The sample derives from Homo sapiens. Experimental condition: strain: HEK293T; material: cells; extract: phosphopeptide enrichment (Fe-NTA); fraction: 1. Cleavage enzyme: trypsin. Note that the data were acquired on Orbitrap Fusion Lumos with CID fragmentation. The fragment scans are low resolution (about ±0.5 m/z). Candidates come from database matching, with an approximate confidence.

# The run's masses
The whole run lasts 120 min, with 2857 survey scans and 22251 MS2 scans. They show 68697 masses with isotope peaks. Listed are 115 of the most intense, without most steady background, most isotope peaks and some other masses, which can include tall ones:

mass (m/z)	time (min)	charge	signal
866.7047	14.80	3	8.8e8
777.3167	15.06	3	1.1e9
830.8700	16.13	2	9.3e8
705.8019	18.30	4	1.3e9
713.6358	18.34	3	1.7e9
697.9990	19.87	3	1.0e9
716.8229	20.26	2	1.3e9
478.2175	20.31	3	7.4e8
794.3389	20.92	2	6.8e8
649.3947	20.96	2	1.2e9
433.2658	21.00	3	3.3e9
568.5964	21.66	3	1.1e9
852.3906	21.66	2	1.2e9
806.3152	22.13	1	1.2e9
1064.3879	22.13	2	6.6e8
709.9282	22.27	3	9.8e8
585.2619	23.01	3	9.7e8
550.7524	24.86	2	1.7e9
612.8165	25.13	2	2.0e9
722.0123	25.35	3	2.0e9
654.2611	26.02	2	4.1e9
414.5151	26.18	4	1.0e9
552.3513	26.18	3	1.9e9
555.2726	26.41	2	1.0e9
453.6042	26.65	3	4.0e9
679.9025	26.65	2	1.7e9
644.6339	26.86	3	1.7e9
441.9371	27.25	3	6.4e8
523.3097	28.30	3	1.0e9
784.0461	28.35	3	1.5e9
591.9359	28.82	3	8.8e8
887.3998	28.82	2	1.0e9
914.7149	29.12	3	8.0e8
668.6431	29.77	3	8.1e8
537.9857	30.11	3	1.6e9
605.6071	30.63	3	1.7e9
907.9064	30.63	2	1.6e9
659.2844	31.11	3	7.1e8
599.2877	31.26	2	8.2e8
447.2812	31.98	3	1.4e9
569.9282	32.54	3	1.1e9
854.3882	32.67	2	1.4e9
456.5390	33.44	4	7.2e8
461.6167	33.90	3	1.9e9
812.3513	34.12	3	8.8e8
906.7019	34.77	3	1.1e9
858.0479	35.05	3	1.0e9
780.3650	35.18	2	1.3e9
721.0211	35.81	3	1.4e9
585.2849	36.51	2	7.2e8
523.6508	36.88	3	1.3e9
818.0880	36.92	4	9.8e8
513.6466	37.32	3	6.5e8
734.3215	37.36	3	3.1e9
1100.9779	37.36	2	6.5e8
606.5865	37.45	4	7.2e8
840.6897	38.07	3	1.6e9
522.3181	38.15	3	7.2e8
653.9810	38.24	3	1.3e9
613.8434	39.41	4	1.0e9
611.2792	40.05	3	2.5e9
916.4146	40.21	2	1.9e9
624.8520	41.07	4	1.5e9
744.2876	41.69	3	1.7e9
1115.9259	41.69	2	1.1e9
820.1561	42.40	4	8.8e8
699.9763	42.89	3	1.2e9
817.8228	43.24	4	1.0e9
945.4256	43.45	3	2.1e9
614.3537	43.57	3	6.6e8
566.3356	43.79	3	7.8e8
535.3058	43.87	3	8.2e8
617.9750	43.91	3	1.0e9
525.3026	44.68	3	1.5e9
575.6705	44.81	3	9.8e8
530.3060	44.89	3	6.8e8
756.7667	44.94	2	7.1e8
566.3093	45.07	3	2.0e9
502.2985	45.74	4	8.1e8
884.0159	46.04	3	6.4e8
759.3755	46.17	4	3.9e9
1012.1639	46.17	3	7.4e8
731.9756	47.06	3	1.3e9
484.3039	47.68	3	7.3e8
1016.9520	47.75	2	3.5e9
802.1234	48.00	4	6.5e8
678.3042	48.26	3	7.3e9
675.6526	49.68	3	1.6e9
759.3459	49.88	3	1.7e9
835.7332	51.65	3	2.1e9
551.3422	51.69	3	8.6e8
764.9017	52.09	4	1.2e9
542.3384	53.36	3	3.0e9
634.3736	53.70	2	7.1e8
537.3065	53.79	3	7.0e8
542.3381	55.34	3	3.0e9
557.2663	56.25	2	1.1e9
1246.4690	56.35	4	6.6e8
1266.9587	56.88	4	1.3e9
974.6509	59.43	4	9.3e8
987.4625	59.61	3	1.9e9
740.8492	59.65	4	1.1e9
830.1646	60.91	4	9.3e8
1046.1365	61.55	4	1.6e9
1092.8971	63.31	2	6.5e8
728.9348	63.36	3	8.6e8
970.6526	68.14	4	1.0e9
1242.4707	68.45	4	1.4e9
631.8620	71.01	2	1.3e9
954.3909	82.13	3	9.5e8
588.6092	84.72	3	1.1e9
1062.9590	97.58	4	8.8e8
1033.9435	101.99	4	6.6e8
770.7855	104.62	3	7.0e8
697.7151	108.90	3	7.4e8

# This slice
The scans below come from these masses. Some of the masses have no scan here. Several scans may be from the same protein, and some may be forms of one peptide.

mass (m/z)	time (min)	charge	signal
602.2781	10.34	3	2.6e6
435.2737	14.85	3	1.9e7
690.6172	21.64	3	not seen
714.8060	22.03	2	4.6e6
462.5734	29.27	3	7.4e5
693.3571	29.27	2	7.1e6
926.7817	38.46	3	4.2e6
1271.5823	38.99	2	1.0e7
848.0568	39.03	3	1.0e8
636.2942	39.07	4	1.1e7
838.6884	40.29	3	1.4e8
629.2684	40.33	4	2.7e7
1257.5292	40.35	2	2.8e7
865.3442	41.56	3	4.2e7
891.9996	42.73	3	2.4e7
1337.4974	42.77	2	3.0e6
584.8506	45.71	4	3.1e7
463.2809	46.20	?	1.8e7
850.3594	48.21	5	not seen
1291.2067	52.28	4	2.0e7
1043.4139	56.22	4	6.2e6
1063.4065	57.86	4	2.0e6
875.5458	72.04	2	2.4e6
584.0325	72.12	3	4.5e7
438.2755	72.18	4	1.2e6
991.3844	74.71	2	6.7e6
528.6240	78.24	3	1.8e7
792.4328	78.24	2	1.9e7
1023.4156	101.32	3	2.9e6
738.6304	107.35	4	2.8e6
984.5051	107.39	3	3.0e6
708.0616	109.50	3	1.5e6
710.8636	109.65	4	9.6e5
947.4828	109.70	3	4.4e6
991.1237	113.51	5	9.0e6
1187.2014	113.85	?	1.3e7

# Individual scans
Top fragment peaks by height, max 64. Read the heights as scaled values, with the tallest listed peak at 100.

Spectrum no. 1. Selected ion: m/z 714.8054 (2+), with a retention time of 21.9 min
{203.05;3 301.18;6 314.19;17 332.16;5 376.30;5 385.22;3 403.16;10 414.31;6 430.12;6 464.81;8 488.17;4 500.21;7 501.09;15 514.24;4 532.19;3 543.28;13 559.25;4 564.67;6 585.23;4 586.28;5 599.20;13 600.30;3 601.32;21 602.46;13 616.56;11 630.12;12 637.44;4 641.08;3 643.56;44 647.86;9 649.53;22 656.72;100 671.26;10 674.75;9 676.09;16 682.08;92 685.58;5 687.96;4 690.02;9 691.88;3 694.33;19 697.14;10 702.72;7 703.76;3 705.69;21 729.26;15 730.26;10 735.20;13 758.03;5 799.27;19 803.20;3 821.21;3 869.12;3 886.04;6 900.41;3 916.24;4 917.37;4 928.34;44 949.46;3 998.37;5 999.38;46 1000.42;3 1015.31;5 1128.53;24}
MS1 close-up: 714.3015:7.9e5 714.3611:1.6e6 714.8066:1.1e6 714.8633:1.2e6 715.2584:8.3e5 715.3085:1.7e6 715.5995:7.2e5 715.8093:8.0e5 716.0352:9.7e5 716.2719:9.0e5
Assignments: 203.05 y2-H3PO4+ | 332.16 y3-H3PO4+ | 403.16 y4-H3PO4+ | 414.31 b2+ | 430.12 y3+ | 501.09 y4+ | 532.19 y5-H3PO4+ | 543.28 b3+ | 630.12 y5+ | 671.26 b4+ | 705.69 precursor-H2O++ | 758.03 y6+ | 799.27 b5+ | 869.12 y7-NH3+ | 900.41 a6+ | 928.34 b6+ | 998.37 y8-NH3+ | 999.38 b7+ | 1000.42 b7+ isotope | 1015.31 y8+ | 1128.53 b8+
Proposed peptide: [TMT6plex]-ALEQQEAES[Phospho]D (98%)
Protein: Protein MAK16 homolog (MAK16, Q9BXY0)

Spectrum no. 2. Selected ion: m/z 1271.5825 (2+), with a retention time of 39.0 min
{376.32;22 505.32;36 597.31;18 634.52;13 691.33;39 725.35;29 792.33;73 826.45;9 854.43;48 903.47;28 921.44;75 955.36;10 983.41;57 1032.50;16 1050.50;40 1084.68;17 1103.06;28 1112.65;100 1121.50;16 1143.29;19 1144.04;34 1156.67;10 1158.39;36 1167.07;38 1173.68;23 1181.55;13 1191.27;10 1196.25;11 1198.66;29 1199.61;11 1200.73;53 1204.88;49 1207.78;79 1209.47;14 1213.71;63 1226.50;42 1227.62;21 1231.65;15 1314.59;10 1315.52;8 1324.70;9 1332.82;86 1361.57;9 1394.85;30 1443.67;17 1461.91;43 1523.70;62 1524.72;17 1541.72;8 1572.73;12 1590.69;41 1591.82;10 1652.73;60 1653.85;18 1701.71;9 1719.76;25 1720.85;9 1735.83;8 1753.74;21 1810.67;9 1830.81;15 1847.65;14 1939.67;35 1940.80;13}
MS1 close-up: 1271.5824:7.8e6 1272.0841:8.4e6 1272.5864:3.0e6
Assignments: 376.32 y1+ | 505.32 y2+ | 597.31 b3-H3PO4+ | 634.52 y3+ | 691.33 y4+ | 725.35 b4-H3PO4+ | 792.33 y5+ | 854.43 b5-H3PO4+ | 903.47 y6-H2O+ | 921.44 y6+ | 983.41 b6-H3PO4+ | 1032.50 y7-H2O+ | 1050.50 y7+ | 1103.06 y15++ | 1112.65 b7-H3PO4+ | 1121.50 y8+ | 1167.07 y16++ | 1226.50 b8-H3PO4+ | 1227.62 b8-H3PO4+ isotope | 1314.59 y10-H2O+ | 1315.52 y10-H2O+ isotope | 1332.82 y10+ | 1443.67 y11-H2O+ | 1523.70 b11-H3PO4+ | 1524.72 b11-H3PO4+ isotope | 1572.73 y12-H2O+ | 1590.69 y12+ | 1591.82 y12+ isotope | 1652.73 b12-H3PO4+ | 1653.85 b12-H3PO4+ isotope | 1701.71 y13-H2O+ | 1719.76 y13+ | 1720.85 y13+ isotope | 1753.74 b13-H3PO4+ | 1810.67 b14-H3PO4+ | 1830.81 y14-NH3+
Proposed peptide: [Acetyl]-S[Phospho]QK[TMT6plex]QEEENPAEETGEEK[TMT6plex] (99%)
Protein: Alpha-endosulfine (ENSA, O43768)

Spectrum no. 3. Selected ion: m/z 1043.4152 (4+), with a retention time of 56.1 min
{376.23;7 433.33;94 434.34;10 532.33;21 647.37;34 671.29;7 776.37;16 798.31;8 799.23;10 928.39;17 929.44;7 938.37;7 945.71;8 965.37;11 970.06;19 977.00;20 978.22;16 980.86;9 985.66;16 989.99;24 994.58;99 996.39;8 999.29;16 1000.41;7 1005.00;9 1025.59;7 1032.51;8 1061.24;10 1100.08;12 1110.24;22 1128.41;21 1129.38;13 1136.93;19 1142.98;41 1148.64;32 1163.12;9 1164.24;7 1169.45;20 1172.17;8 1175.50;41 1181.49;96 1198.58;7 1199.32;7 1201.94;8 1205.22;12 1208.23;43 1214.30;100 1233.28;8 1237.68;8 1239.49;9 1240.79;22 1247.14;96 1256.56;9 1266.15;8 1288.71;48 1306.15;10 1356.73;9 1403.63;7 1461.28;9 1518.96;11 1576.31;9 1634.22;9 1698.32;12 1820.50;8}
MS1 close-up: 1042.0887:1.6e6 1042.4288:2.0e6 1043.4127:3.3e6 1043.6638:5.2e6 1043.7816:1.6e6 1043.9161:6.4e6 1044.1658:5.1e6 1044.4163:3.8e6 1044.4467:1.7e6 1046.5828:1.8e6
Assignments: 376.23 y1+ | 433.33 y2+ | 434.34 y2+ isotope | 532.33 y3+ | 647.37 y4+ | 671.29 b4+ | 776.37 y5+ | 798.31 y12++ | 928.39 b6+ | 929.44 b6+ isotope | 977.00 y13++ | 980.86 b14++ | 996.39 b15-H3PO4++ | 1025.59 y22-H3PO4+++ | 1032.51 y14-H2O++ | 1061.24 b16-H3PO4++ | 1110.24 b16++ | 1128.41 b8+ | 1129.38 b8+ isotope | 1205.22 y17-H2O++ | 1214.30 y17++ | 1239.49 b17-H3PO4++ | 1288.71 b17++ | 1403.63 b19++ | 1461.28 b20++ | 1518.96 b21++ | 1576.31 b22++ | 1698.32 b24++ | 1820.50 b26++ or b27-H3PO4++
Proposed peptide: [TMT6plex]-ALEQQEAES[Phospho]DS[Phospho]S[Phospho]DTEEK[TMT6plex]DDDDDDEEDVGK[TMT6plex] (45%); [TMT6plex]-ALEQQEAESDS[Phospho]S[Phospho]DT[Phospho]EEK[TMT6plex]DDDDDDEEDVGK[TMT6plex] (20%); [TMT6plex]-ALEQQEAES[Phospho]DSS[Phospho]DT[Phospho]EEK[TMT6plex]DDDDDDEEDVGK[TMT6plex] (15%); [TMT6plex]-ALEQQEAES[Phospho]DS[Phospho]SDT[Phospho]EEK[TMT6plex]DDDDDDEEDVGK[TMT6plex] (15%)
Protein: Protein MAK16 homolog (MAK16, Q9BXY0)

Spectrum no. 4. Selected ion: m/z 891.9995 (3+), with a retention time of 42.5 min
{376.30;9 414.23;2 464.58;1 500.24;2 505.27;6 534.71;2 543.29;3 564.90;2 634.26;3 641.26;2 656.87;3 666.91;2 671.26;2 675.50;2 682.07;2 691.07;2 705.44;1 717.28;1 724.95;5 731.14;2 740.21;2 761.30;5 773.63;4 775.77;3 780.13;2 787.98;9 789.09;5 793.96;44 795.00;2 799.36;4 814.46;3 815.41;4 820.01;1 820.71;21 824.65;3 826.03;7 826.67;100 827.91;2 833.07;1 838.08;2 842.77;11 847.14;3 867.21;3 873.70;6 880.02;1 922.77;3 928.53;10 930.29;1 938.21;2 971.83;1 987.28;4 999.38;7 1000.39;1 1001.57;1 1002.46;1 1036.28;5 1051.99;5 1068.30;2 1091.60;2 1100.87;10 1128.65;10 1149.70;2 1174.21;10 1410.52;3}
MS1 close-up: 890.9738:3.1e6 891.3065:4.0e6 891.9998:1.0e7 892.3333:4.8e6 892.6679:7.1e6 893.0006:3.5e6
Relative to scan 1, this peptide measures about 1245.38 Da heavier. Recurring here: that scan's b3+, b4+, b5+, b6+ and b8+.
Assignments: 376.30 y1+ | 505.27 y2+ | 543.29 b3+ | 634.26 y3+ | 656.87 b10-H3PO4++ | 671.26 b4+ | 724.95 y9-H3PO4++ | 773.63 y9++ | 799.36 b5+ | 815.41 y4+ | 824.65 y11-H3PO4++ | 873.70 y11++ | 928.53 b6+ | 1036.28 b15-H3PO4++ | 1100.87 b16-H3PO4++ | 1128.65 b8+ | 1410.52 b10+
Proposed peptide: [TMT6plex]-ALEQQEAES[Phospho]DS[Phospho]S[Phospho]DT[Phospho]EEK[TMT6plex] (98%)
Protein: Protein MAK16 homolog (MAK16, Q9BXY0)

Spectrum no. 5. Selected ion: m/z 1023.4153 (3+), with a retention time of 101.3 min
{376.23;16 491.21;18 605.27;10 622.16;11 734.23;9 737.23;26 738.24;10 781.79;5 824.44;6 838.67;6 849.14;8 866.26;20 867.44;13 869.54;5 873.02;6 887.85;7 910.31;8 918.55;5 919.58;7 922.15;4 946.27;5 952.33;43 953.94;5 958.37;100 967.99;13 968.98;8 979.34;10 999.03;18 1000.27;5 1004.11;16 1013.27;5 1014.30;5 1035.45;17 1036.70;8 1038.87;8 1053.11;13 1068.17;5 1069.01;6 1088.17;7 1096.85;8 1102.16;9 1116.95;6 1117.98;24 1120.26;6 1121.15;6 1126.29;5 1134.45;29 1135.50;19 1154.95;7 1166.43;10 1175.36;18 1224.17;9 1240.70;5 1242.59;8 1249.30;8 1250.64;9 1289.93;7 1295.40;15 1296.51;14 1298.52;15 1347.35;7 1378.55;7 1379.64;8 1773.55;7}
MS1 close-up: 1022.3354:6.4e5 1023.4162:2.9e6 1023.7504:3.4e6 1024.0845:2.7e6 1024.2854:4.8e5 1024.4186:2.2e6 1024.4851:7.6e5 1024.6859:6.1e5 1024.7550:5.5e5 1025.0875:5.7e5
Assignments: 376.23 y1+ | 491.21 y2+ | 605.27 b3+ | 622.16 y3+ | 734.23 b4+ | 737.23 y4+ | 738.24 y4+ isotope | 781.79 b12-H3PO4++ | 866.26 y5+ | 867.44 y5+ isotope | 910.31 y12++ | 967.99 y13++ | 979.34 b15-H3PO4++ | 1013.27 y6+ | 1035.45 b7+ | 1053.11 b16-H3PO4++ | 1102.16 b16++ | 1134.45 b8+ | 1135.50 b8+ isotope | 1166.43 b17++ | 1175.36 b18-H3PO4++ | 1224.17 b18++ | 1295.40 y8+ | 1296.51 y8+ isotope | 1378.55 b10+ | 1773.55 b13+
Proposed peptide: [TMT6plex]-EFVEDGEVDES[Phospho]DIS[Phospho]DFEDMDK[TMT6plex] (99%)
Protein: Protein MAK16 homolog (MAK16, Q9BXY0)

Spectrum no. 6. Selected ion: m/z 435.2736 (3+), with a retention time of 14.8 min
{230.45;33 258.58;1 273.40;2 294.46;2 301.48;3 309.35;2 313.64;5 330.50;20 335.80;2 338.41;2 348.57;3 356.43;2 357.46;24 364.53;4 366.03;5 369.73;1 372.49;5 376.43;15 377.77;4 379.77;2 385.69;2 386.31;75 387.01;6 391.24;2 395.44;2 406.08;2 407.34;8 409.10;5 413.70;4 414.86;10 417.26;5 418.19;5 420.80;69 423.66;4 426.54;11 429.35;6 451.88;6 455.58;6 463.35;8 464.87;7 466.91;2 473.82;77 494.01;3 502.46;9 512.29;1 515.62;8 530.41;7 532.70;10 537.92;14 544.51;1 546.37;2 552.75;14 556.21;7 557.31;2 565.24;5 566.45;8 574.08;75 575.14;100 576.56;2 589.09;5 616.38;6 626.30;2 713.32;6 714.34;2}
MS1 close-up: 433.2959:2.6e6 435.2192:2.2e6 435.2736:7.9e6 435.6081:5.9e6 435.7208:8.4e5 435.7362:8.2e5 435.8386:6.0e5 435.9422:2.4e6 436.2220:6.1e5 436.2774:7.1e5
Assignments: 366.03 y4++ | 372.49 b2+ | 376.43 y1+ | 407.34 y5-H2O++ | 466.91 y6++ | 502.46 y7++ | 532.70 y2+
Proposed peptide: [TMT6plex]-AATTPTRK[TMT6plex] (45%); none of these (55%)
Protein: Nucleolar and coiled-body phosphoprotein 1 (NOLC1, Q14978), if the peptide is right

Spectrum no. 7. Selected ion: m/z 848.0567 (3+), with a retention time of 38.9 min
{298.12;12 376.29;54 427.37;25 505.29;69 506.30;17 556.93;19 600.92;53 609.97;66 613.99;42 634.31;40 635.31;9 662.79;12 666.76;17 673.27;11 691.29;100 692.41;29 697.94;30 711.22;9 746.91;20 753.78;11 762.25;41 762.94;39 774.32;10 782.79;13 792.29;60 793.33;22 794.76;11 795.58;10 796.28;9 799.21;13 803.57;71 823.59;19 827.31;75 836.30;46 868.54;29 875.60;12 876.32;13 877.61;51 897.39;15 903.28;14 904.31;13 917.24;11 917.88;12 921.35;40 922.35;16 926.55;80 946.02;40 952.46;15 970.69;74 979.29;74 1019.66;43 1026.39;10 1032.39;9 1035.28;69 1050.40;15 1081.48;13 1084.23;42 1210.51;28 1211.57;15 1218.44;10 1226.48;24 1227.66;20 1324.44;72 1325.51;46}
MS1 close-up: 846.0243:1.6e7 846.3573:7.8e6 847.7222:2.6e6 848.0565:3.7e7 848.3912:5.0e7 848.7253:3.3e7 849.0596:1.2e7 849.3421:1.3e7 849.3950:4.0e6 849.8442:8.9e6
The same neutral mass as scan 2, at another charge and at about the same time. The peaks in common include scan 2's y1+, y2+, y3+, y4+, y5+, y6+ and y7+.
Assignments: 376.29 y1+ | 505.29 y2+ | 506.30 y2+ isotope | 556.93 b7-H3PO4++ | 609.97 y9++ | 613.99 b8-H3PO4++ | 634.31 y3+ | 635.31 y3+ isotope | 662.79 b8++ or b9-H3PO4++ | 666.76 y10++ | 673.27 y4-H2O+ | 691.29 y4+ | 692.41 y4+ isotope | 697.94 b10-H3PO4++ | 711.22 b9++ | 746.91 b10++ | 762.25 b11-H3PO4++ | 774.32 y5-H2O+ | 792.29 y5+ | 793.33 y5+ isotope | 796.28 y12++ | 827.31 b12-H3PO4++ | 876.32 b12++ | 877.61 b13-H3PO4++ | 921.35 y6+ | 922.35 y6+ isotope | 926.55 b13++ | 946.02 b14-H2O++ | 952.46 b5+ | 970.69 b15-H3PO4++ | 1019.66 b15++ | 1032.39 y7-H2O+ | 1050.40 y7+ | 1081.48 b6+ | 1084.23 b16++ | 1210.51 b7+ | 1211.57 b7+ isotope | 1218.44 y9+ | 1226.48 b8-H3PO4+ | 1227.66 b8-H3PO4+ isotope | 1324.44 b8+ | 1325.51 b8+ isotope
Proposed peptide: [Acetyl]-S[Phospho]QK[TMT6plex]QEEENPAEETGEEK[TMT6plex] (99%)
Protein: Alpha-endosulfine (ENSA, O43768)

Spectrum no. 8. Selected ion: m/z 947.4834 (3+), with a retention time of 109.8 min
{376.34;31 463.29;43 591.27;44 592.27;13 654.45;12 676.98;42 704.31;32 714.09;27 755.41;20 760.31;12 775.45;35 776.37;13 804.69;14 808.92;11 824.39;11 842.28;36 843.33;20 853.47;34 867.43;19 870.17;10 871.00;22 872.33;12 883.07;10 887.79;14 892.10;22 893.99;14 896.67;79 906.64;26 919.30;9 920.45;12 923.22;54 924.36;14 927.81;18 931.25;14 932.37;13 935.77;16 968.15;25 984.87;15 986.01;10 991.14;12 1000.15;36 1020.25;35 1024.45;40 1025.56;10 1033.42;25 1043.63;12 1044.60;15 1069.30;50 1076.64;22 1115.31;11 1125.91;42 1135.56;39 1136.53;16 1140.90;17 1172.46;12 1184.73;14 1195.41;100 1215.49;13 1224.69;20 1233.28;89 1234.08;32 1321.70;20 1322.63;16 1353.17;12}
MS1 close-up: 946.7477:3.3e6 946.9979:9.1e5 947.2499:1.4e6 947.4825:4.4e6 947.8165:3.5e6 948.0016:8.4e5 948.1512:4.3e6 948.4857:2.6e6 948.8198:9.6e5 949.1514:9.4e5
Assignments: 376.34 y1+ | 463.29 y2+ | 591.27 y3+ | 592.27 y3+ isotope | 676.98 y10++ | 704.31 y4+ | 755.41 b5+ | 760.31 y11++ | 775.45 y5+ | 776.37 y5+ isotope | 808.92 b13-H3PO4++ | 824.39 b6-H2O+ | 842.28 b6+ | 843.33 b6+ isotope | 853.47 y12++ | 893.99 y13-H2O++ | 906.64 y6+ | 968.15 b15++ | 1000.15 y15++ | 1020.25 b17-H3PO4++ | 1024.45 b16-H2O++ | 1033.42 b16++ | 1043.63 y16++ | 1069.30 b17++ or y7+ | 1076.64 b18-H3PO4++ | 1125.91 b18++ | 1135.56 b9+ | 1136.53 b9+ isotope | 1140.90 b19-H3PO4++ | 1233.28 b20++ | 1321.70 b10+ | 1322.63 b10+ isotope
Proposed peptide: [TMT6plex]-VTPIDSPPVWS[Phospho]PEGYMALQSK[TMT6plex] (99%)
Protein: Protein PRRC2B (PRRC2B, Q5JSZ5)

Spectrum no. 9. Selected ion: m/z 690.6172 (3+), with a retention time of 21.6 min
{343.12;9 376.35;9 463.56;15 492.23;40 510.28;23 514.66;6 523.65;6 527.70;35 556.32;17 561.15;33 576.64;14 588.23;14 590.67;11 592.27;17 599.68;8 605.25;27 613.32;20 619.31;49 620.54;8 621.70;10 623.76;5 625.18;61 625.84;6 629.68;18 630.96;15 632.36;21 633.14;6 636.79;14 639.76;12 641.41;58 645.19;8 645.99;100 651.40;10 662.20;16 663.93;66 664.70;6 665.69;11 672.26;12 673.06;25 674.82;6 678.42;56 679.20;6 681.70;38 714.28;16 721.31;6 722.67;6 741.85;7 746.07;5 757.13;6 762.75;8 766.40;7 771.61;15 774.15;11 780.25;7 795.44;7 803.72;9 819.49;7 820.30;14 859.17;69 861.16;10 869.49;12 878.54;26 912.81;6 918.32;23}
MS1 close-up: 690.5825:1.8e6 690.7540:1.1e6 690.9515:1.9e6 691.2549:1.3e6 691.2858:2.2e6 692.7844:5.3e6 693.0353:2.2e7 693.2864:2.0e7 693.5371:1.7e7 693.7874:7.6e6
Assignments: 343.12 y3+ | 510.28 y4+ | 523.65 y9++ | 527.70 b9-H3PO4++ | 556.32 b10-H3PO4++ | 576.64 b9++ | 588.23 b4+ | 599.68 b11-H3PO4++ | 605.25 b10++ | 629.68 y11++ | 645.19 b5+ | 673.06 y5+ | 714.28 b6-H3PO4+ | 741.85 y13++ | 774.15 y6+ | 861.16 y7+ | 912.81 b15++ | 918.32 y8+
Proposed peptide: [TMT6plex]-SEAAGS[Phospho]PDQGSTYS[Phospho]PAR (95%)
Protein: Chloride channel CLIC-like protein 1 (CLCC1, Q96S66)

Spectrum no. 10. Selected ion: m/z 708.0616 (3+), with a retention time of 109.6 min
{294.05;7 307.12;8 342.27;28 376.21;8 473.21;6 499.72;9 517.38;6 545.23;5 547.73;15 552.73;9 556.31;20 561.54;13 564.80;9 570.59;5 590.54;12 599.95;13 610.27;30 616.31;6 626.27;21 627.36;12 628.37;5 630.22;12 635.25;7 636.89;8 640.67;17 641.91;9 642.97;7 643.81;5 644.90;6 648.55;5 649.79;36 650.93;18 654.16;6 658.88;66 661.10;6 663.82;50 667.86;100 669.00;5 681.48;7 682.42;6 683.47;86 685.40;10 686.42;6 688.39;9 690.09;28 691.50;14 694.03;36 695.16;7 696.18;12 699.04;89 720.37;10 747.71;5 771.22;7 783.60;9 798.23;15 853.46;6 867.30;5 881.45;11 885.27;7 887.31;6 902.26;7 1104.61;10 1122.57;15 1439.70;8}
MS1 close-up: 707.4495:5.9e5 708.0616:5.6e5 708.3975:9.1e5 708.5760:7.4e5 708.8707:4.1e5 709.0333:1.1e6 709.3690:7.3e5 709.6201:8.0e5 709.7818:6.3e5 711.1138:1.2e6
Assignments: 342.27 y4++ or b4++ | 376.21 y1+ | 499.72 b7++ | 556.31 b8++ | 599.95 b9++ | 626.27 b10-H2O++ | 635.25 b10++ | 663.82 b11++ | 683.47 y4+ | 685.40 y11++ | 853.46 y6+ | 867.30 b6-H2O+ | 885.27 b6+ | 1439.70 b12+
Proposed peptide: [TMT6plex]-AS[Phospho]TNAMLISAGLPPLK[TMT6plex] (60%); [TMT6plex]-AST[Phospho]NAMLISAGLPPLK[TMT6plex] (25%); none of these (15%)
Protein: ATP-dependent RNA helicase DHX15 (DHX15, O43143)

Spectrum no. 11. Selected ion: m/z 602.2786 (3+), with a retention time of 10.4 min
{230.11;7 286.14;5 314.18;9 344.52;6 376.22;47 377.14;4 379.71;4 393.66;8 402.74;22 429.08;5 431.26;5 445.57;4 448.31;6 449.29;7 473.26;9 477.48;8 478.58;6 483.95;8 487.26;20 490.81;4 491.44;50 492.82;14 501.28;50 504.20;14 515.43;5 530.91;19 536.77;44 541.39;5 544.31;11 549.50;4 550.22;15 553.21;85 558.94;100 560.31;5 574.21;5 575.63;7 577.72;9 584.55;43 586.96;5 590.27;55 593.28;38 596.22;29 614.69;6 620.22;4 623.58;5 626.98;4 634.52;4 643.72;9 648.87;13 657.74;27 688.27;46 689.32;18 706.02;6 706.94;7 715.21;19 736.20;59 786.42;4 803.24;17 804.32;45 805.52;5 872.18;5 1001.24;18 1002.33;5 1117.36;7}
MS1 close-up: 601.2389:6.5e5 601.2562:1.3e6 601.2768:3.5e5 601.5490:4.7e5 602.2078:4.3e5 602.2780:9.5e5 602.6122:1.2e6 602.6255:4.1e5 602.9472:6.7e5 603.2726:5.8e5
Assignments: no ion series assigned
Proposed peptide: unidentified

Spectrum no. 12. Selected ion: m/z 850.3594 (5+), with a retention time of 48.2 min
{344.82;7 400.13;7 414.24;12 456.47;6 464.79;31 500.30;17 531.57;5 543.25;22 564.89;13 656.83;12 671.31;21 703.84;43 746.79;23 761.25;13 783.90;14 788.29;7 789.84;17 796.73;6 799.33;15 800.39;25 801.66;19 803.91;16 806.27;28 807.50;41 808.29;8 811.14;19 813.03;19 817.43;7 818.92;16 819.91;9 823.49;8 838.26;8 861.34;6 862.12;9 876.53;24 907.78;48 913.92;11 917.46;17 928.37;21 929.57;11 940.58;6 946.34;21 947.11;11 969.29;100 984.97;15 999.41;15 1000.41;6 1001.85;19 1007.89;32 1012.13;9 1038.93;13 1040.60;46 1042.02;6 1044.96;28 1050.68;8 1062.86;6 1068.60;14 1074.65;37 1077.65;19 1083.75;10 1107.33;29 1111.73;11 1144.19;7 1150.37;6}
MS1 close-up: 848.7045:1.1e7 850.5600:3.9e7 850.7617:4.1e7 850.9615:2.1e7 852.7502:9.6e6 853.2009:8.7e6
Assignments: 344.82 y4++ | 414.24 b2+ | 464.79 b6++ | 531.57 y7++ | 543.25 b3+ | 671.31 b4+ | 703.84 y10++ | 746.79 y15+++ | 761.25 y11++ | 789.84 y16+++ | 799.33 b5+ | 818.92 y12++ | 823.49 y17+++ | 876.53 y13++ | 917.46 y19+++ | 928.37 b6+ | 984.97 y21+++ | 999.41 b7+ | 1000.41 b7+ isotope | 1007.89 y22-H3PO4+++ | 1040.60 y22+++ | 1074.65 y24-H3PO4+++ | 1107.33 y24+++ | 1150.37 y25+++
Proposed peptide: [TMT6plex]-ALEQQEAES[Phospho]DSS[Phospho]DTEEK[TMT6plex]DDDDDDEEDVGK[TMT6plex]R picked at isotope +1 (40%); [TMT6plex]-ALEQQEAES[Phospho]DS[Phospho]SDTEEK[TMT6plex]DDDDDDEEDVGK[TMT6plex]R picked at isotope +1 (30%); [TMT6plex]-ALEQQEAES[Phospho]DSSDT[Phospho]EEK[TMT6plex]DDDDDDEEDVGK[TMT6plex]R picked at isotope +1 (15%); [TMT6plex]-ALEQQEAESDS[Phospho]S[Phospho]DTEEK[TMT6plex]DDDDDDEEDVGK[TMT6plex]R picked at isotope +1 (5%)
Protein: Protein MAK16 homolog (MAK16, Q9BXY0)

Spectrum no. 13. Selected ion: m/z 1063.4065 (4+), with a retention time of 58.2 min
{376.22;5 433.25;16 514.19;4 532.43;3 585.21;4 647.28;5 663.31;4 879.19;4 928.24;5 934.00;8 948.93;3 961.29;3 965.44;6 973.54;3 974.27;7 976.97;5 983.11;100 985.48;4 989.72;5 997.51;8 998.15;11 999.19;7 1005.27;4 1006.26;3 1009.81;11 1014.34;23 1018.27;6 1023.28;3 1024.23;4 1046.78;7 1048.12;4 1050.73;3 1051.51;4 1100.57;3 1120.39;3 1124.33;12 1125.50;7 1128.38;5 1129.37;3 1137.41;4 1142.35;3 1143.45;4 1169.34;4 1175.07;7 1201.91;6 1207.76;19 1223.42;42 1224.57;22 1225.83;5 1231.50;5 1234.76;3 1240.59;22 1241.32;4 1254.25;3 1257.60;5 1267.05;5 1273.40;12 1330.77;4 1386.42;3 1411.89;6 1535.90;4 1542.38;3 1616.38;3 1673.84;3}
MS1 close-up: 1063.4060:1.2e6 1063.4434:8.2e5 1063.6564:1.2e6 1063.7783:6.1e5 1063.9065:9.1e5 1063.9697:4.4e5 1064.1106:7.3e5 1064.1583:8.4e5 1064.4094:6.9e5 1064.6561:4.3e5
Relative to scan 4, this peptide measures about 1576.62 Da heavier. Recurring here: that scan's b6+, b8+ and y1+.
Assignments: 376.22 y1+ | 433.25 y2+ | 514.19 y3-H2O+ | 647.28 y4+ | 928.24 b6+ | 1128.38 b8+ | 1129.37 b8+ isotope
Proposed peptide: [TMT6plex]-ALEQQEAES[Phospho]DS[Phospho]S[Phospho]DT[Phospho]EEK[TMT6plex]DDDDDDEEDVGK[TMT6plex] (60%); none of these (40%)
Protein: Protein MAK16 homolog (MAK16, Q9BXY0), if the peptide is right

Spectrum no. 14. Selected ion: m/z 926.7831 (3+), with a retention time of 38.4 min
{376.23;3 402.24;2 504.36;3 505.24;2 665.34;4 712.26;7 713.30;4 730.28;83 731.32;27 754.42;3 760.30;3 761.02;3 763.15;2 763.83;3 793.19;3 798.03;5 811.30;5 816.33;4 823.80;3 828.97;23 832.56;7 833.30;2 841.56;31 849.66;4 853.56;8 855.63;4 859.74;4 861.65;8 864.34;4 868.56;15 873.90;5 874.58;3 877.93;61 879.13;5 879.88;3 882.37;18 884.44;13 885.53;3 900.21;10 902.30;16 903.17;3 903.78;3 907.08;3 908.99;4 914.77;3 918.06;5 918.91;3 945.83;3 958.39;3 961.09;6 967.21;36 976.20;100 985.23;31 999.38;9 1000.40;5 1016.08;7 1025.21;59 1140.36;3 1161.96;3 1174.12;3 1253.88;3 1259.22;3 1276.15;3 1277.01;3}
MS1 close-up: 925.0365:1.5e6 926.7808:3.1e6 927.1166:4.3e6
Assignments: 376.23 y1+ | 402.24 b2+ | 504.36 y2+ | 712.26 y4-H2O+ | 730.28 y4+ | 731.32 y4+ isotope | 816.33 b5+ | 841.56 b13-H3PO4++ | 868.56 y14-H3PO4++ | 884.44 y6-H2O+ | 885.53 y6-H2O+ isotope | 902.30 y6+ | 903.17 y6+ isotope | 967.21 b15++ | 976.20 b16-H3PO4++ | 999.38 y7+ | 1000.40 y7+ isotope | 1025.21 b16++
Proposed peptide: [TMT6plex]-GDREEEVERPVSS[Phospho]PGDPEQK[TMT6plex] (60%); [TMT6plex]-GDREEEVERPVS[Phospho]SPGDPEQK[TMT6plex] (40%)
Protein: Zinc finger ZZ-type and EF-hand domain-containing protein 1 (ZZEF1, O43149)

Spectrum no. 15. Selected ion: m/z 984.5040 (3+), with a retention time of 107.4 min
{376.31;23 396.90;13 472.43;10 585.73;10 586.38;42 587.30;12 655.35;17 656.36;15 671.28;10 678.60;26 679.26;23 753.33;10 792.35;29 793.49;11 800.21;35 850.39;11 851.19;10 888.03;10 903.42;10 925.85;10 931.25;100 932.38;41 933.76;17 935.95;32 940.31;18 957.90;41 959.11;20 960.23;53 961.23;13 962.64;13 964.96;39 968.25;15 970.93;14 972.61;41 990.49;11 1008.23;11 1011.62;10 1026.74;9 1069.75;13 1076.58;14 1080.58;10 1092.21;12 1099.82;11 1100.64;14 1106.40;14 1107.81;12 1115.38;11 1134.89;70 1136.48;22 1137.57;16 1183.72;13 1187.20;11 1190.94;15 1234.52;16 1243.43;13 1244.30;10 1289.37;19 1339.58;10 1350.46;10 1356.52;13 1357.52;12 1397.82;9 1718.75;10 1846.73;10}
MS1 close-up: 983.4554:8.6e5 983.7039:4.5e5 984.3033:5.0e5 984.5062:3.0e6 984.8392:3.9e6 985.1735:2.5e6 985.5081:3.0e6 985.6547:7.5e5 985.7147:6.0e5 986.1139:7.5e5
Assignments: 376.31 y1+ | 396.90 y5-H3PO4++ | 586.38 y3+ | 587.30 y3+ isotope | 655.35 y4-H3PO4+ | 671.28 b4+ | 753.33 y4+ | 792.35 y5-H3PO4+ | 793.49 y5-H3PO4+ isotope | 800.21 b5+ | 850.39 b13-H2O++ | 888.03 b14++ | 903.42 a6+ | 931.25 b6+ | 932.38 b6+ isotope | 957.90 b16-H2O++ | 962.64 y15++ | 1076.58 y17++ | 1092.21 y18-H3PO4++ | 1099.82 b18++ | 1106.40 y7+ | 1115.38 b8+ | 1134.89 b19-H3PO4++ | 1136.48 y9-H3PO4+ | 1137.57 y9-H3PO4+ isotope | 1183.72 b19++ | 1234.52 y9+ | 1243.43 b9+ | 1244.30 b9+ isotope | 1339.58 b10-NH3+ | 1356.52 b10+ | 1357.52 b10+ isotope
Proposed peptide: [TMT6plex]-LEAQEMPSQLFTLGASEHS[Phospho]PLK[TMT6plex] (98%)
Protein: Nectin-2 (NECTIN2, Q92692)

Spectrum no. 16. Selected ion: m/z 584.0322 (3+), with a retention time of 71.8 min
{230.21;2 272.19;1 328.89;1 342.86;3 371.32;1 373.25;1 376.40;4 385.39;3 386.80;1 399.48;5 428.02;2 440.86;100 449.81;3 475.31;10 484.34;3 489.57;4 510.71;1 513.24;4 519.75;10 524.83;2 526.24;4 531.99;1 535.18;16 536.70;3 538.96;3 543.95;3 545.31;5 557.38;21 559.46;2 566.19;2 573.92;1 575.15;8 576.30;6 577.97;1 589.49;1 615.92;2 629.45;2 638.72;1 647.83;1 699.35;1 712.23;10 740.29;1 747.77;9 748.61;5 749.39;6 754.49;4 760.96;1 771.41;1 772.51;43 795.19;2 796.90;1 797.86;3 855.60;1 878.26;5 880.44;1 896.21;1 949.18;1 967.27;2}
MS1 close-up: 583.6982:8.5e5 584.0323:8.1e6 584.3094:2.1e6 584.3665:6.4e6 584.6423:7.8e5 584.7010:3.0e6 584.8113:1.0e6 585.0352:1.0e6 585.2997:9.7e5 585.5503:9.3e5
Assignments: 342.86 b2++ | 376.40 y1+ | 399.48 b3++ | 440.86 b4-H3PO4++ | 475.31 y2+ | 489.57 b5-H3PO4++ | 538.96 b6-H3PO4++ | 629.45 b7-H2O++ | 712.23 y8++ | 754.49 y5-H2O+ | 772.51 y5+
Proposed peptide: [TMT6plex]-PK[TMT6plex]IT[Phospho]PVTVK[TMT6plex] (99%)
Protein: Nucleolar and coiled-body phosphoprotein 1 (NOLC1, Q14978)

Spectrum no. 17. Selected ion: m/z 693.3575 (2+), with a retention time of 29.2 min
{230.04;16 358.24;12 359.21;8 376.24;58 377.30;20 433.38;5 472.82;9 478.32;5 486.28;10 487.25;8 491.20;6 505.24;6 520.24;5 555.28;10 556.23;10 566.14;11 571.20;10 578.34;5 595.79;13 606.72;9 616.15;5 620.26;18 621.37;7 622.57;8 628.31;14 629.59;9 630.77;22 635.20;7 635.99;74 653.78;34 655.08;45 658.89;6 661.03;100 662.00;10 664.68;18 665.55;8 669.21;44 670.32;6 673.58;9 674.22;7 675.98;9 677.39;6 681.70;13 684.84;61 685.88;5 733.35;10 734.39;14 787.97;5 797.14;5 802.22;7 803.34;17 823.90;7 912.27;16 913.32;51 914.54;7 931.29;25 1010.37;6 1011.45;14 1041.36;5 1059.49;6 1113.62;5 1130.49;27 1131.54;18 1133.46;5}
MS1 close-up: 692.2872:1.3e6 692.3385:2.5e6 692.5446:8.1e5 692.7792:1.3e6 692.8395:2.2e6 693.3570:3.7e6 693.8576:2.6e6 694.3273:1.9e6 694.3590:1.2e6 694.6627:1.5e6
Assignments: 358.24 b1+ | 376.24 y1+ | 377.30 y1+ isotope | 486.28 b2+ | 491.20 y2+ | 555.28 b3-H3PO4+ | 620.26 y3+ | 621.37 y3+ isotope | 635.20 b3-H2O+ | 733.35 y4+ | 912.27 b6-H3PO4+ | 1011.45 y6-NH3+
Proposed peptide: [TMT6plex]-QQS[Phospho]IEDK[TMT6plex] (99%)
Protein: Protein PRRC2B (PRRC2B, Q5JSZ5)

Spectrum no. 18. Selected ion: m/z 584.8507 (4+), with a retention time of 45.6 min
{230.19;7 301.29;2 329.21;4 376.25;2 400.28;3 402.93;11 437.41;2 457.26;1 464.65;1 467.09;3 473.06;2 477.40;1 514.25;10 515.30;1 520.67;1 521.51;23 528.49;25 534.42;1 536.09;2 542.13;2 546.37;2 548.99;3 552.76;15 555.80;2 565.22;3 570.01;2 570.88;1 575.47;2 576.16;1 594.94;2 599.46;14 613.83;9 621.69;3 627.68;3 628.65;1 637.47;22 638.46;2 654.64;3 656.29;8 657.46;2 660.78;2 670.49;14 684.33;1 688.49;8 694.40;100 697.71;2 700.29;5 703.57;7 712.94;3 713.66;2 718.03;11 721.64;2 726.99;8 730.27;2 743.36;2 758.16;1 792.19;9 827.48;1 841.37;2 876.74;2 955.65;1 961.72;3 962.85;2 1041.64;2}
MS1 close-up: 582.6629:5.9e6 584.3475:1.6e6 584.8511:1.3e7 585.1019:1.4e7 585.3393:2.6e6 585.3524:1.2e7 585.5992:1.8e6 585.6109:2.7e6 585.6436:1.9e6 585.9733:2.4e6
Assignments: 301.29 a1+ | 329.21 b1+ | 400.28 b2+ | 402.93 y3++ | 437.41 y4-H3PO4++ | 514.25 b4+ | 515.30 b4+ isotope | 528.49 y9-H3PO4+++ or y8+++ | 599.46 b9++ | 613.83 y13-H3PO4+++ | 637.47 y14-H3PO4+++ | 656.29 b6+ | 657.46 b6+ isotope | 670.49 y14+++ | 718.03 b12-H3PO4++ | 792.19 y9-H3PO4++ or y8++ | 876.74 y10++ | 1041.64 y6-H3PO4+
Proposed peptide: [TMT6plex]-VAGGAAPSK[TMT6plex]PAS[Phospho]AK[TMT6plex]K[TMT6plex] (98%)
Protein: Nucleolar and coiled-body phosphoprotein 1 (NOLC1, Q14978)

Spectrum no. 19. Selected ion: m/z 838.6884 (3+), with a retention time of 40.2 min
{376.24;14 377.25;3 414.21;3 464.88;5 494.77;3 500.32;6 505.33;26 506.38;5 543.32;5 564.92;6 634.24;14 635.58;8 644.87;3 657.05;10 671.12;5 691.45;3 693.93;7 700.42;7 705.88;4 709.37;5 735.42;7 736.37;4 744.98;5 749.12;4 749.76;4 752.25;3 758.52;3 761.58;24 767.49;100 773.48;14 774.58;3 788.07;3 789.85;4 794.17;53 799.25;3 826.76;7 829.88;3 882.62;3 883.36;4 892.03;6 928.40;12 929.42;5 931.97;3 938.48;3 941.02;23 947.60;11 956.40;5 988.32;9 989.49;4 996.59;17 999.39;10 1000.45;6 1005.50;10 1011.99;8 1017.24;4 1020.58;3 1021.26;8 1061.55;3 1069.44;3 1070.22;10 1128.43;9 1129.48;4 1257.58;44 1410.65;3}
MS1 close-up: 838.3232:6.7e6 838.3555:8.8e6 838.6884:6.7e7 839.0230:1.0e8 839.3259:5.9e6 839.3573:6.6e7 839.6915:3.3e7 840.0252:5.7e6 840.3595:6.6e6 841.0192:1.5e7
Compared with scan 4, this peptide measures about 159.93 Da lighter. Shared peaks include that scan's b3+, b5+, b6+, b8+, b10+, y1+, y2+ and y3+. Shifted by that mass, divided by the ion's charge: that scan's y9++ to 693.93, y11++ to 794.17.
Assignments: 376.24 y1+ | 377.25 y1+ isotope | 414.21 b2+ | 505.33 y2+ | 506.38 y2+ isotope | 543.32 b3+ | 564.92 b8++ | 634.24 y3+ | 644.87 y9-H3PO4++ | 657.05 b10-H3PO4++ | 693.93 y9++ | 700.42 b11-H3PO4++ | 705.88 b10++ | 709.37 y10-H3PO4++ | 735.42 y4+ | 736.37 y4+ isotope | 744.98 y11-H3PO4++ | 794.17 y11++ | 799.25 b5+ | 892.03 b14-H3PO4++ | 928.40 b6+ | 929.42 b6+ isotope | 941.02 b14++ | 956.40 b15-H3PO4++ | 996.59 b15-H2O++ | 999.39 b7+ or y6-H2O+ | 1005.50 b15++ | 1017.24 y6+ | 1070.22 b16++ | 1128.43 b8+ | 1129.48 b8+ isotope | 1410.65 b10+
Proposed peptide: [TMT6plex]-ALEQQEAES[Phospho]DSS[Phospho]DTEEK[TMT6plex] (85%); [TMT6plex]-ALEQQEAES[Phospho]DS[Phospho]SDTEEK[TMT6plex] (5%)
Protein: Protein MAK16 homolog (MAK16, Q9BXY0)

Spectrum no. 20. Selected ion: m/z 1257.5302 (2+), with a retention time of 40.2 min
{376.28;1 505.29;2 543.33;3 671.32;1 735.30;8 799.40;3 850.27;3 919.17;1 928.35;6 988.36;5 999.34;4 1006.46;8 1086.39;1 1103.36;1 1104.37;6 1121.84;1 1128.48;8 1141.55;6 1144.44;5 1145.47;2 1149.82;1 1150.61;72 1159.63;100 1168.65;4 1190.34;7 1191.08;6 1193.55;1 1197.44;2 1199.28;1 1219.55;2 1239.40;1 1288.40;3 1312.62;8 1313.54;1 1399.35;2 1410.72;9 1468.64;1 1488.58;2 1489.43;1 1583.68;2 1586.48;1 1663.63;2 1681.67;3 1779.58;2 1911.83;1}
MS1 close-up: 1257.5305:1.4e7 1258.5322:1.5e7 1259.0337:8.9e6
The same neutral mass as scan 19, in a different charge state and at about the same time. Recurring here: scan 19's b3+, b5+, b6+, b8+, b10+, y1+, y2+ and y4+.
Assignments: 376.28 y1+ | 505.29 y2+ | 543.33 b3+ | 671.32 b4+ | 735.30 y4+ | 799.40 b5+ | 850.27 y5+ | 928.35 b6+ | 1006.46 y7-H3PO4+ | 1104.37 y7+ | 1128.48 b8+ | 1197.44 b9-H3PO4+ | 1288.40 y9-H3PO4+ | 1312.62 b10-H3PO4+ | 1313.54 b10-H3PO4+ isotope | 1410.72 b10+ | 1488.58 y11-H3PO4+ | 1489.43 y11-H3PO4+ isotope | 1681.67 b13-H3PO4+ | 1779.58 b13+ | 1911.83 b15-H3PO4+
Proposed peptide: [TMT6plex]-ALEQQEAES[Phospho]DSS[Phospho]DTEEK[TMT6plex] (85%); [TMT6plex]-ALEQQEAES[Phospho]DS[Phospho]SDTEEK[TMT6plex] (10%)
Protein: Protein MAK16 homolog (MAK16, Q9BXY0)

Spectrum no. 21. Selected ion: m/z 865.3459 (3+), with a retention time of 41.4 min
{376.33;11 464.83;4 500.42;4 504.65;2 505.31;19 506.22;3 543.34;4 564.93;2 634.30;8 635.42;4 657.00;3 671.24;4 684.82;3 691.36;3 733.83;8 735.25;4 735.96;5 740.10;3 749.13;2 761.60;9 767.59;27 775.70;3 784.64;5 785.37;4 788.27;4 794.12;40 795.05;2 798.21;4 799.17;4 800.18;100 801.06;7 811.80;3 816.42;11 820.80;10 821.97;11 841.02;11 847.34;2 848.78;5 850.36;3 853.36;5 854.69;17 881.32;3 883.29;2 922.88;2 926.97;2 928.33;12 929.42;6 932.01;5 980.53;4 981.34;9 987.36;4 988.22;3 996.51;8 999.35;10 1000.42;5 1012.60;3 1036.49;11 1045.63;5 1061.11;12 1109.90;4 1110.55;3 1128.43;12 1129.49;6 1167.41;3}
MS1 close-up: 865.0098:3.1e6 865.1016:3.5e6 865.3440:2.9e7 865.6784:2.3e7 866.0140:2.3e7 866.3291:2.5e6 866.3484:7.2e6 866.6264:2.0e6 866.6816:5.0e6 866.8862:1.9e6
Compared with scan 4, this peptide measures about 79.96 Da lighter. Shared peaks include scan 4's b3+, b4+, b6+, b8+, y1+, y2+ and y3+. Moved by the same mass, divided by the ion's charge: scan 4's y4+ to 735.25, y9++ to 733.83.
Assignments: 376.33 y1+ | 505.31 y2+ | 506.22 y2+ isotope | 543.34 b3+ | 634.30 y3+ | 635.42 y3+ isotope | 671.24 b4+ | 684.82 y9-H3PO4++ | 733.83 y9++ | 735.25 y4+ | 798.21 y10++ | 850.36 y5+ | 881.32 b13-H3PO4++ | 928.33 b6+ | 929.42 b6+ isotope | 981.34 b7-H2O+ or b14++ | 999.35 b7+ or y6-H2O+ | 1036.49 b15-H2O++ | 1061.11 b16-H3PO4++ | 1128.43 b8+ | 1129.49 b8+ isotope
Proposed peptide: [TMT6plex]-ALEQQEAES[Phospho]DS[Phospho]S[Phospho]DTEEK[TMT6plex] (95%)
Protein: Protein MAK16 homolog (MAK16, Q9BXY0)

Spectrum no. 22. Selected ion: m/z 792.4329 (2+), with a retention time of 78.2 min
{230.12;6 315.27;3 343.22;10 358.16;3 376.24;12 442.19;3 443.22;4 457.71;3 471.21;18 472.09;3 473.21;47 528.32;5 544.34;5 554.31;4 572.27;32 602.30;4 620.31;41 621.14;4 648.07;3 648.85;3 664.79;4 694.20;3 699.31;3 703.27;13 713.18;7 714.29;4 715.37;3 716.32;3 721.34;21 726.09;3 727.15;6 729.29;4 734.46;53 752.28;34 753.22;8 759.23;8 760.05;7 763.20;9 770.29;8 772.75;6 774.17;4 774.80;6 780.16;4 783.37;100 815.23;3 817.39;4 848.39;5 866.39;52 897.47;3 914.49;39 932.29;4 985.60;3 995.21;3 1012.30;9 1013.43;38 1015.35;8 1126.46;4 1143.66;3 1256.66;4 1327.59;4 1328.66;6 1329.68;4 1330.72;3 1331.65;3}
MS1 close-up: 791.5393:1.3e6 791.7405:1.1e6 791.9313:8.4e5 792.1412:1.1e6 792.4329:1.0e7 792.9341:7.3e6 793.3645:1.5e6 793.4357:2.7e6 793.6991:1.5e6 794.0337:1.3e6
Assignments: 315.27 a1+ | 343.22 b1+ | 358.16 y1-H2O+ | 376.24 y1+ | 443.22 a2+ | 457.71 y6-H3PO4++ | 471.21 b2+ | 472.09 b2+ isotope | 473.21 y2+ | 544.34 a3+ | 554.31 b3-H2O+ | 572.27 b3+ | 602.30 y3-H2O+ | 620.31 y3+ | 621.14 y3+ isotope | 703.27 y4-H3PO4+ | 817.39 y5-H3PO4+ | 866.39 b6-H3PO4+ | 914.49 y6-H3PO4+ | 1012.30 y6+ | 1013.43 b7-H3PO4+ | 1015.35 y7-H3PO4+ | 1143.66 y8-H3PO4+
Proposed peptide: [TMT6plex]-LQTPNT[Phospho]FPK[TMT6plex] (99%)
Protein: Nucleolar and coiled-body phosphoprotein 1 (NOLC1, Q14978)

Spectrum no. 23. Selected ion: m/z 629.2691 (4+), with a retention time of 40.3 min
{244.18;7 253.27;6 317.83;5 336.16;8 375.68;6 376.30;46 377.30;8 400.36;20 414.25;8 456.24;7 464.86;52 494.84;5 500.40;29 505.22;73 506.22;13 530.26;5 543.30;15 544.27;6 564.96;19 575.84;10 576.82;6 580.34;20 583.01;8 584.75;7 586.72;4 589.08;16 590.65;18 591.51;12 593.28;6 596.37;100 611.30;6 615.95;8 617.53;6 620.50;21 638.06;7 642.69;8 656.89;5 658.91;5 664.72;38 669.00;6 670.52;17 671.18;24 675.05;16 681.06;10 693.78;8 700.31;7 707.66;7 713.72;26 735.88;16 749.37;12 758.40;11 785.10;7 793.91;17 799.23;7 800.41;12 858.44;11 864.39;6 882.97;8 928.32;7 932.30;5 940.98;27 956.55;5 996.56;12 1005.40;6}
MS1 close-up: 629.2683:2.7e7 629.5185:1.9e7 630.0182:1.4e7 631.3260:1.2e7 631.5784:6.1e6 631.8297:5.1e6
Same neutral mass as scan 20, in a different charge state and at about the same time. Shared peaks include that scan's b3+, b4+, b6+, y1+ and y2+.
Assignments: 253.27 y2++ | 317.83 y3++ | 376.30 y1+ | 377.30 y1+ isotope | 414.25 b2+ | 464.86 b6++ | 505.22 y2+ | 506.22 y2+ isotope | 543.30 b3+ | 544.27 b3+ isotope | 564.96 b8++ | 656.89 b10-H3PO4++ | 671.18 b4+ | 693.78 y9++ | 700.31 b11-H3PO4++ | 749.37 b11++ or y10-H2O++ | 758.40 y10++ | 793.91 y11++ | 858.44 y12++ | 928.32 b6+ | 940.98 b14++ | 956.55 b15-H3PO4++ | 996.56 b15-H2O++ | 1005.40 b15++
Proposed peptide: [TMT6plex]-ALEQQEAES[Phospho]DSS[Phospho]DTEEK[TMT6plex] (65%); [TMT6plex]-ALEQQEAESDS[Phospho]S[Phospho]DTEEK[TMT6plex] (15%); [TMT6plex]-ALEQQEAES[Phospho]DSSDT[Phospho]EEK[TMT6plex] (10%)
Protein: Protein MAK16 homolog (MAK16, Q9BXY0)

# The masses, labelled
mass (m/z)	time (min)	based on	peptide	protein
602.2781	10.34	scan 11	unknown	-
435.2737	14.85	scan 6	[TMT6plex]-AATTPTRK[TMT6plex] (only a guess)	NOLC1, if the peptide is right
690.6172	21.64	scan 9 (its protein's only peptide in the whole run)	[TMT6plex]-SEAAGS[Phospho]PDQGSTYS[Phospho]PAR	CLCC1 (rests on one peptide)
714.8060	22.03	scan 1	[TMT6plex]-ALEQQEAES[Phospho]D	MAK16
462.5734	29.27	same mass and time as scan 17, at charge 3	[TMT6plex]-QQS[Phospho]IEDK[TMT6plex]	PRRC2B
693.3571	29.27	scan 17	[TMT6plex]-QQS[Phospho]IEDK[TMT6plex]	PRRC2B
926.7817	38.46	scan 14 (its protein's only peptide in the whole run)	[TMT6plex]-GDREEEVERPVSS[Phospho]PGDPEQK[TMT6plex] (site uncertain)	ZZEF1 (rests on one peptide)
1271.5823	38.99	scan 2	[Acetyl]-S[Phospho]QK[TMT6plex]QEEENPAEETGEEK[TMT6plex]	ENSA
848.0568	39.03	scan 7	[Acetyl]-S[Phospho]QK[TMT6plex]QEEENPAEETGEEK[TMT6plex]	ENSA
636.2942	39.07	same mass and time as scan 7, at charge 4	[Acetyl]-S[Phospho]QK[TMT6plex]QEEENPAEETGEEK[TMT6plex]	ENSA
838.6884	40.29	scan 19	[TMT6plex]-ALEQQEAES[Phospho]DSS[Phospho]DTEEK[TMT6plex] (site uncertain)	MAK16
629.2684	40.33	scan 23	[TMT6plex]-ALEQQEAES[Phospho]DSS[Phospho]DTEEK[TMT6plex] (site uncertain)	MAK16
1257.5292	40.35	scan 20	[TMT6plex]-ALEQQEAES[Phospho]DSS[Phospho]DTEEK[TMT6plex] (site uncertain)	MAK16
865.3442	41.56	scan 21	[TMT6plex]-ALEQQEAES[Phospho]DS[Phospho]S[Phospho]DTEEK[TMT6plex]	MAK16
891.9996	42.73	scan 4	[TMT6plex]-ALEQQEAES[Phospho]DS[Phospho]S[Phospho]DT[Phospho]EEK[TMT6plex]	MAK16
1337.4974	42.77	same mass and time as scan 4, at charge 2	[TMT6plex]-ALEQQEAES[Phospho]DS[Phospho]S[Phospho]DT[Phospho]EEK[TMT6plex]	MAK16
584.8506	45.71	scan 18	[TMT6plex]-VAGGAAPSK[TMT6plex]PAS[Phospho]AK[TMT6plex]K[TMT6plex]	NOLC1
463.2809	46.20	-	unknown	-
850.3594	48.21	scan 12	[TMT6plex]-ALEQQEAES[Phospho]DSS[Phospho]DTEEK[TMT6plex]DDDDDDEEDVGK[TMT6plex]R picked at isotope +1 (site uncertain)	MAK16
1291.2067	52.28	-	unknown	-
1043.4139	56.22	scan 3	[TMT6plex]-ALEQQEAES[Phospho]DS[Phospho]S[Phospho]DTEEK[TMT6plex]DDDDDDEEDVGK[TMT6plex] (site uncertain)	MAK16
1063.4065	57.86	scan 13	[TMT6plex]-ALEQQEAES[Phospho]DS[Phospho]S[Phospho]DT[Phospho]EEK[TMT6plex]DDDDDDEEDVGK[TMT6plex] (uncertain)	MAK16, if the peptide is right
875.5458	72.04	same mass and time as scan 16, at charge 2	[TMT6plex]-PK[TMT6plex]IT[Phospho]PVTVK[TMT6plex]	NOLC1
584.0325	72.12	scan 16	[TMT6plex]-PK[TMT6plex]IT[Phospho]PVTVK[TMT6plex]	NOLC1
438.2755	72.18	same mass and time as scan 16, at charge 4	[TMT6plex]-PK[TMT6plex]IT[Phospho]PVTVK[TMT6plex]	NOLC1
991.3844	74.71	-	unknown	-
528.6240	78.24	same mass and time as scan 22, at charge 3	[TMT6plex]-LQTPNT[Phospho]FPK[TMT6plex]	NOLC1
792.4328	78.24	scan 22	[TMT6plex]-LQTPNT[Phospho]FPK[TMT6plex]	NOLC1
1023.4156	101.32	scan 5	[TMT6plex]-EFVEDGEVDES[Phospho]DIS[Phospho]DFEDMDK[TMT6plex]	MAK16
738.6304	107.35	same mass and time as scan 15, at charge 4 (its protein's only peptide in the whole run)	[TMT6plex]-LEAQEMPSQLFTLGASEHS[Phospho]PLK[TMT6plex]	NECTIN2 (rests on one peptide)
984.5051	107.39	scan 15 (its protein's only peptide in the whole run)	[TMT6plex]-LEAQEMPSQLFTLGASEHS[Phospho]PLK[TMT6plex]	NECTIN2 (rests on one peptide)
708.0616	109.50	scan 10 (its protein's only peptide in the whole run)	[TMT6plex]-AS[Phospho]TNAMLISAGLPPLK[TMT6plex] (site uncertain)	DHX15 (rests on one peptide)
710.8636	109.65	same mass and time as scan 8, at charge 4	[TMT6plex]-VTPIDSPPVWS[Phospho]PEGYMALQSK[TMT6plex]	PRRC2B
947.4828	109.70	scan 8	[TMT6plex]-VTPIDSPPVWS[Phospho]PEGYMALQSK[TMT6plex]	PRRC2B
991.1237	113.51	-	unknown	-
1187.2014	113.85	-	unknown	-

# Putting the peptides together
- Scans 1, 3, 4, 5, 12, 19, 20, 21 and 23: 5 peptides of Protein MAK16 homolog (MAK16, Q9BXY0). These scans cover residues 189-239 of its 300 residues. Scan 13 may belong here too.
- Scans 8 and 17: 2 peptides of Protein PRRC2B (PRRC2B, Q5JSZ5). These scans cover residues 478-484 and 735-755 of its 2229 residues.
- Scans 16, 18 and 22: 3 peptides of Nucleolar and coiled-body phosphoprotein 1 (NOLC1, Q14978). These scans cover residues 185-193, 497-511 and 605-613 of its 699 residues. Scan 6 may belong here too.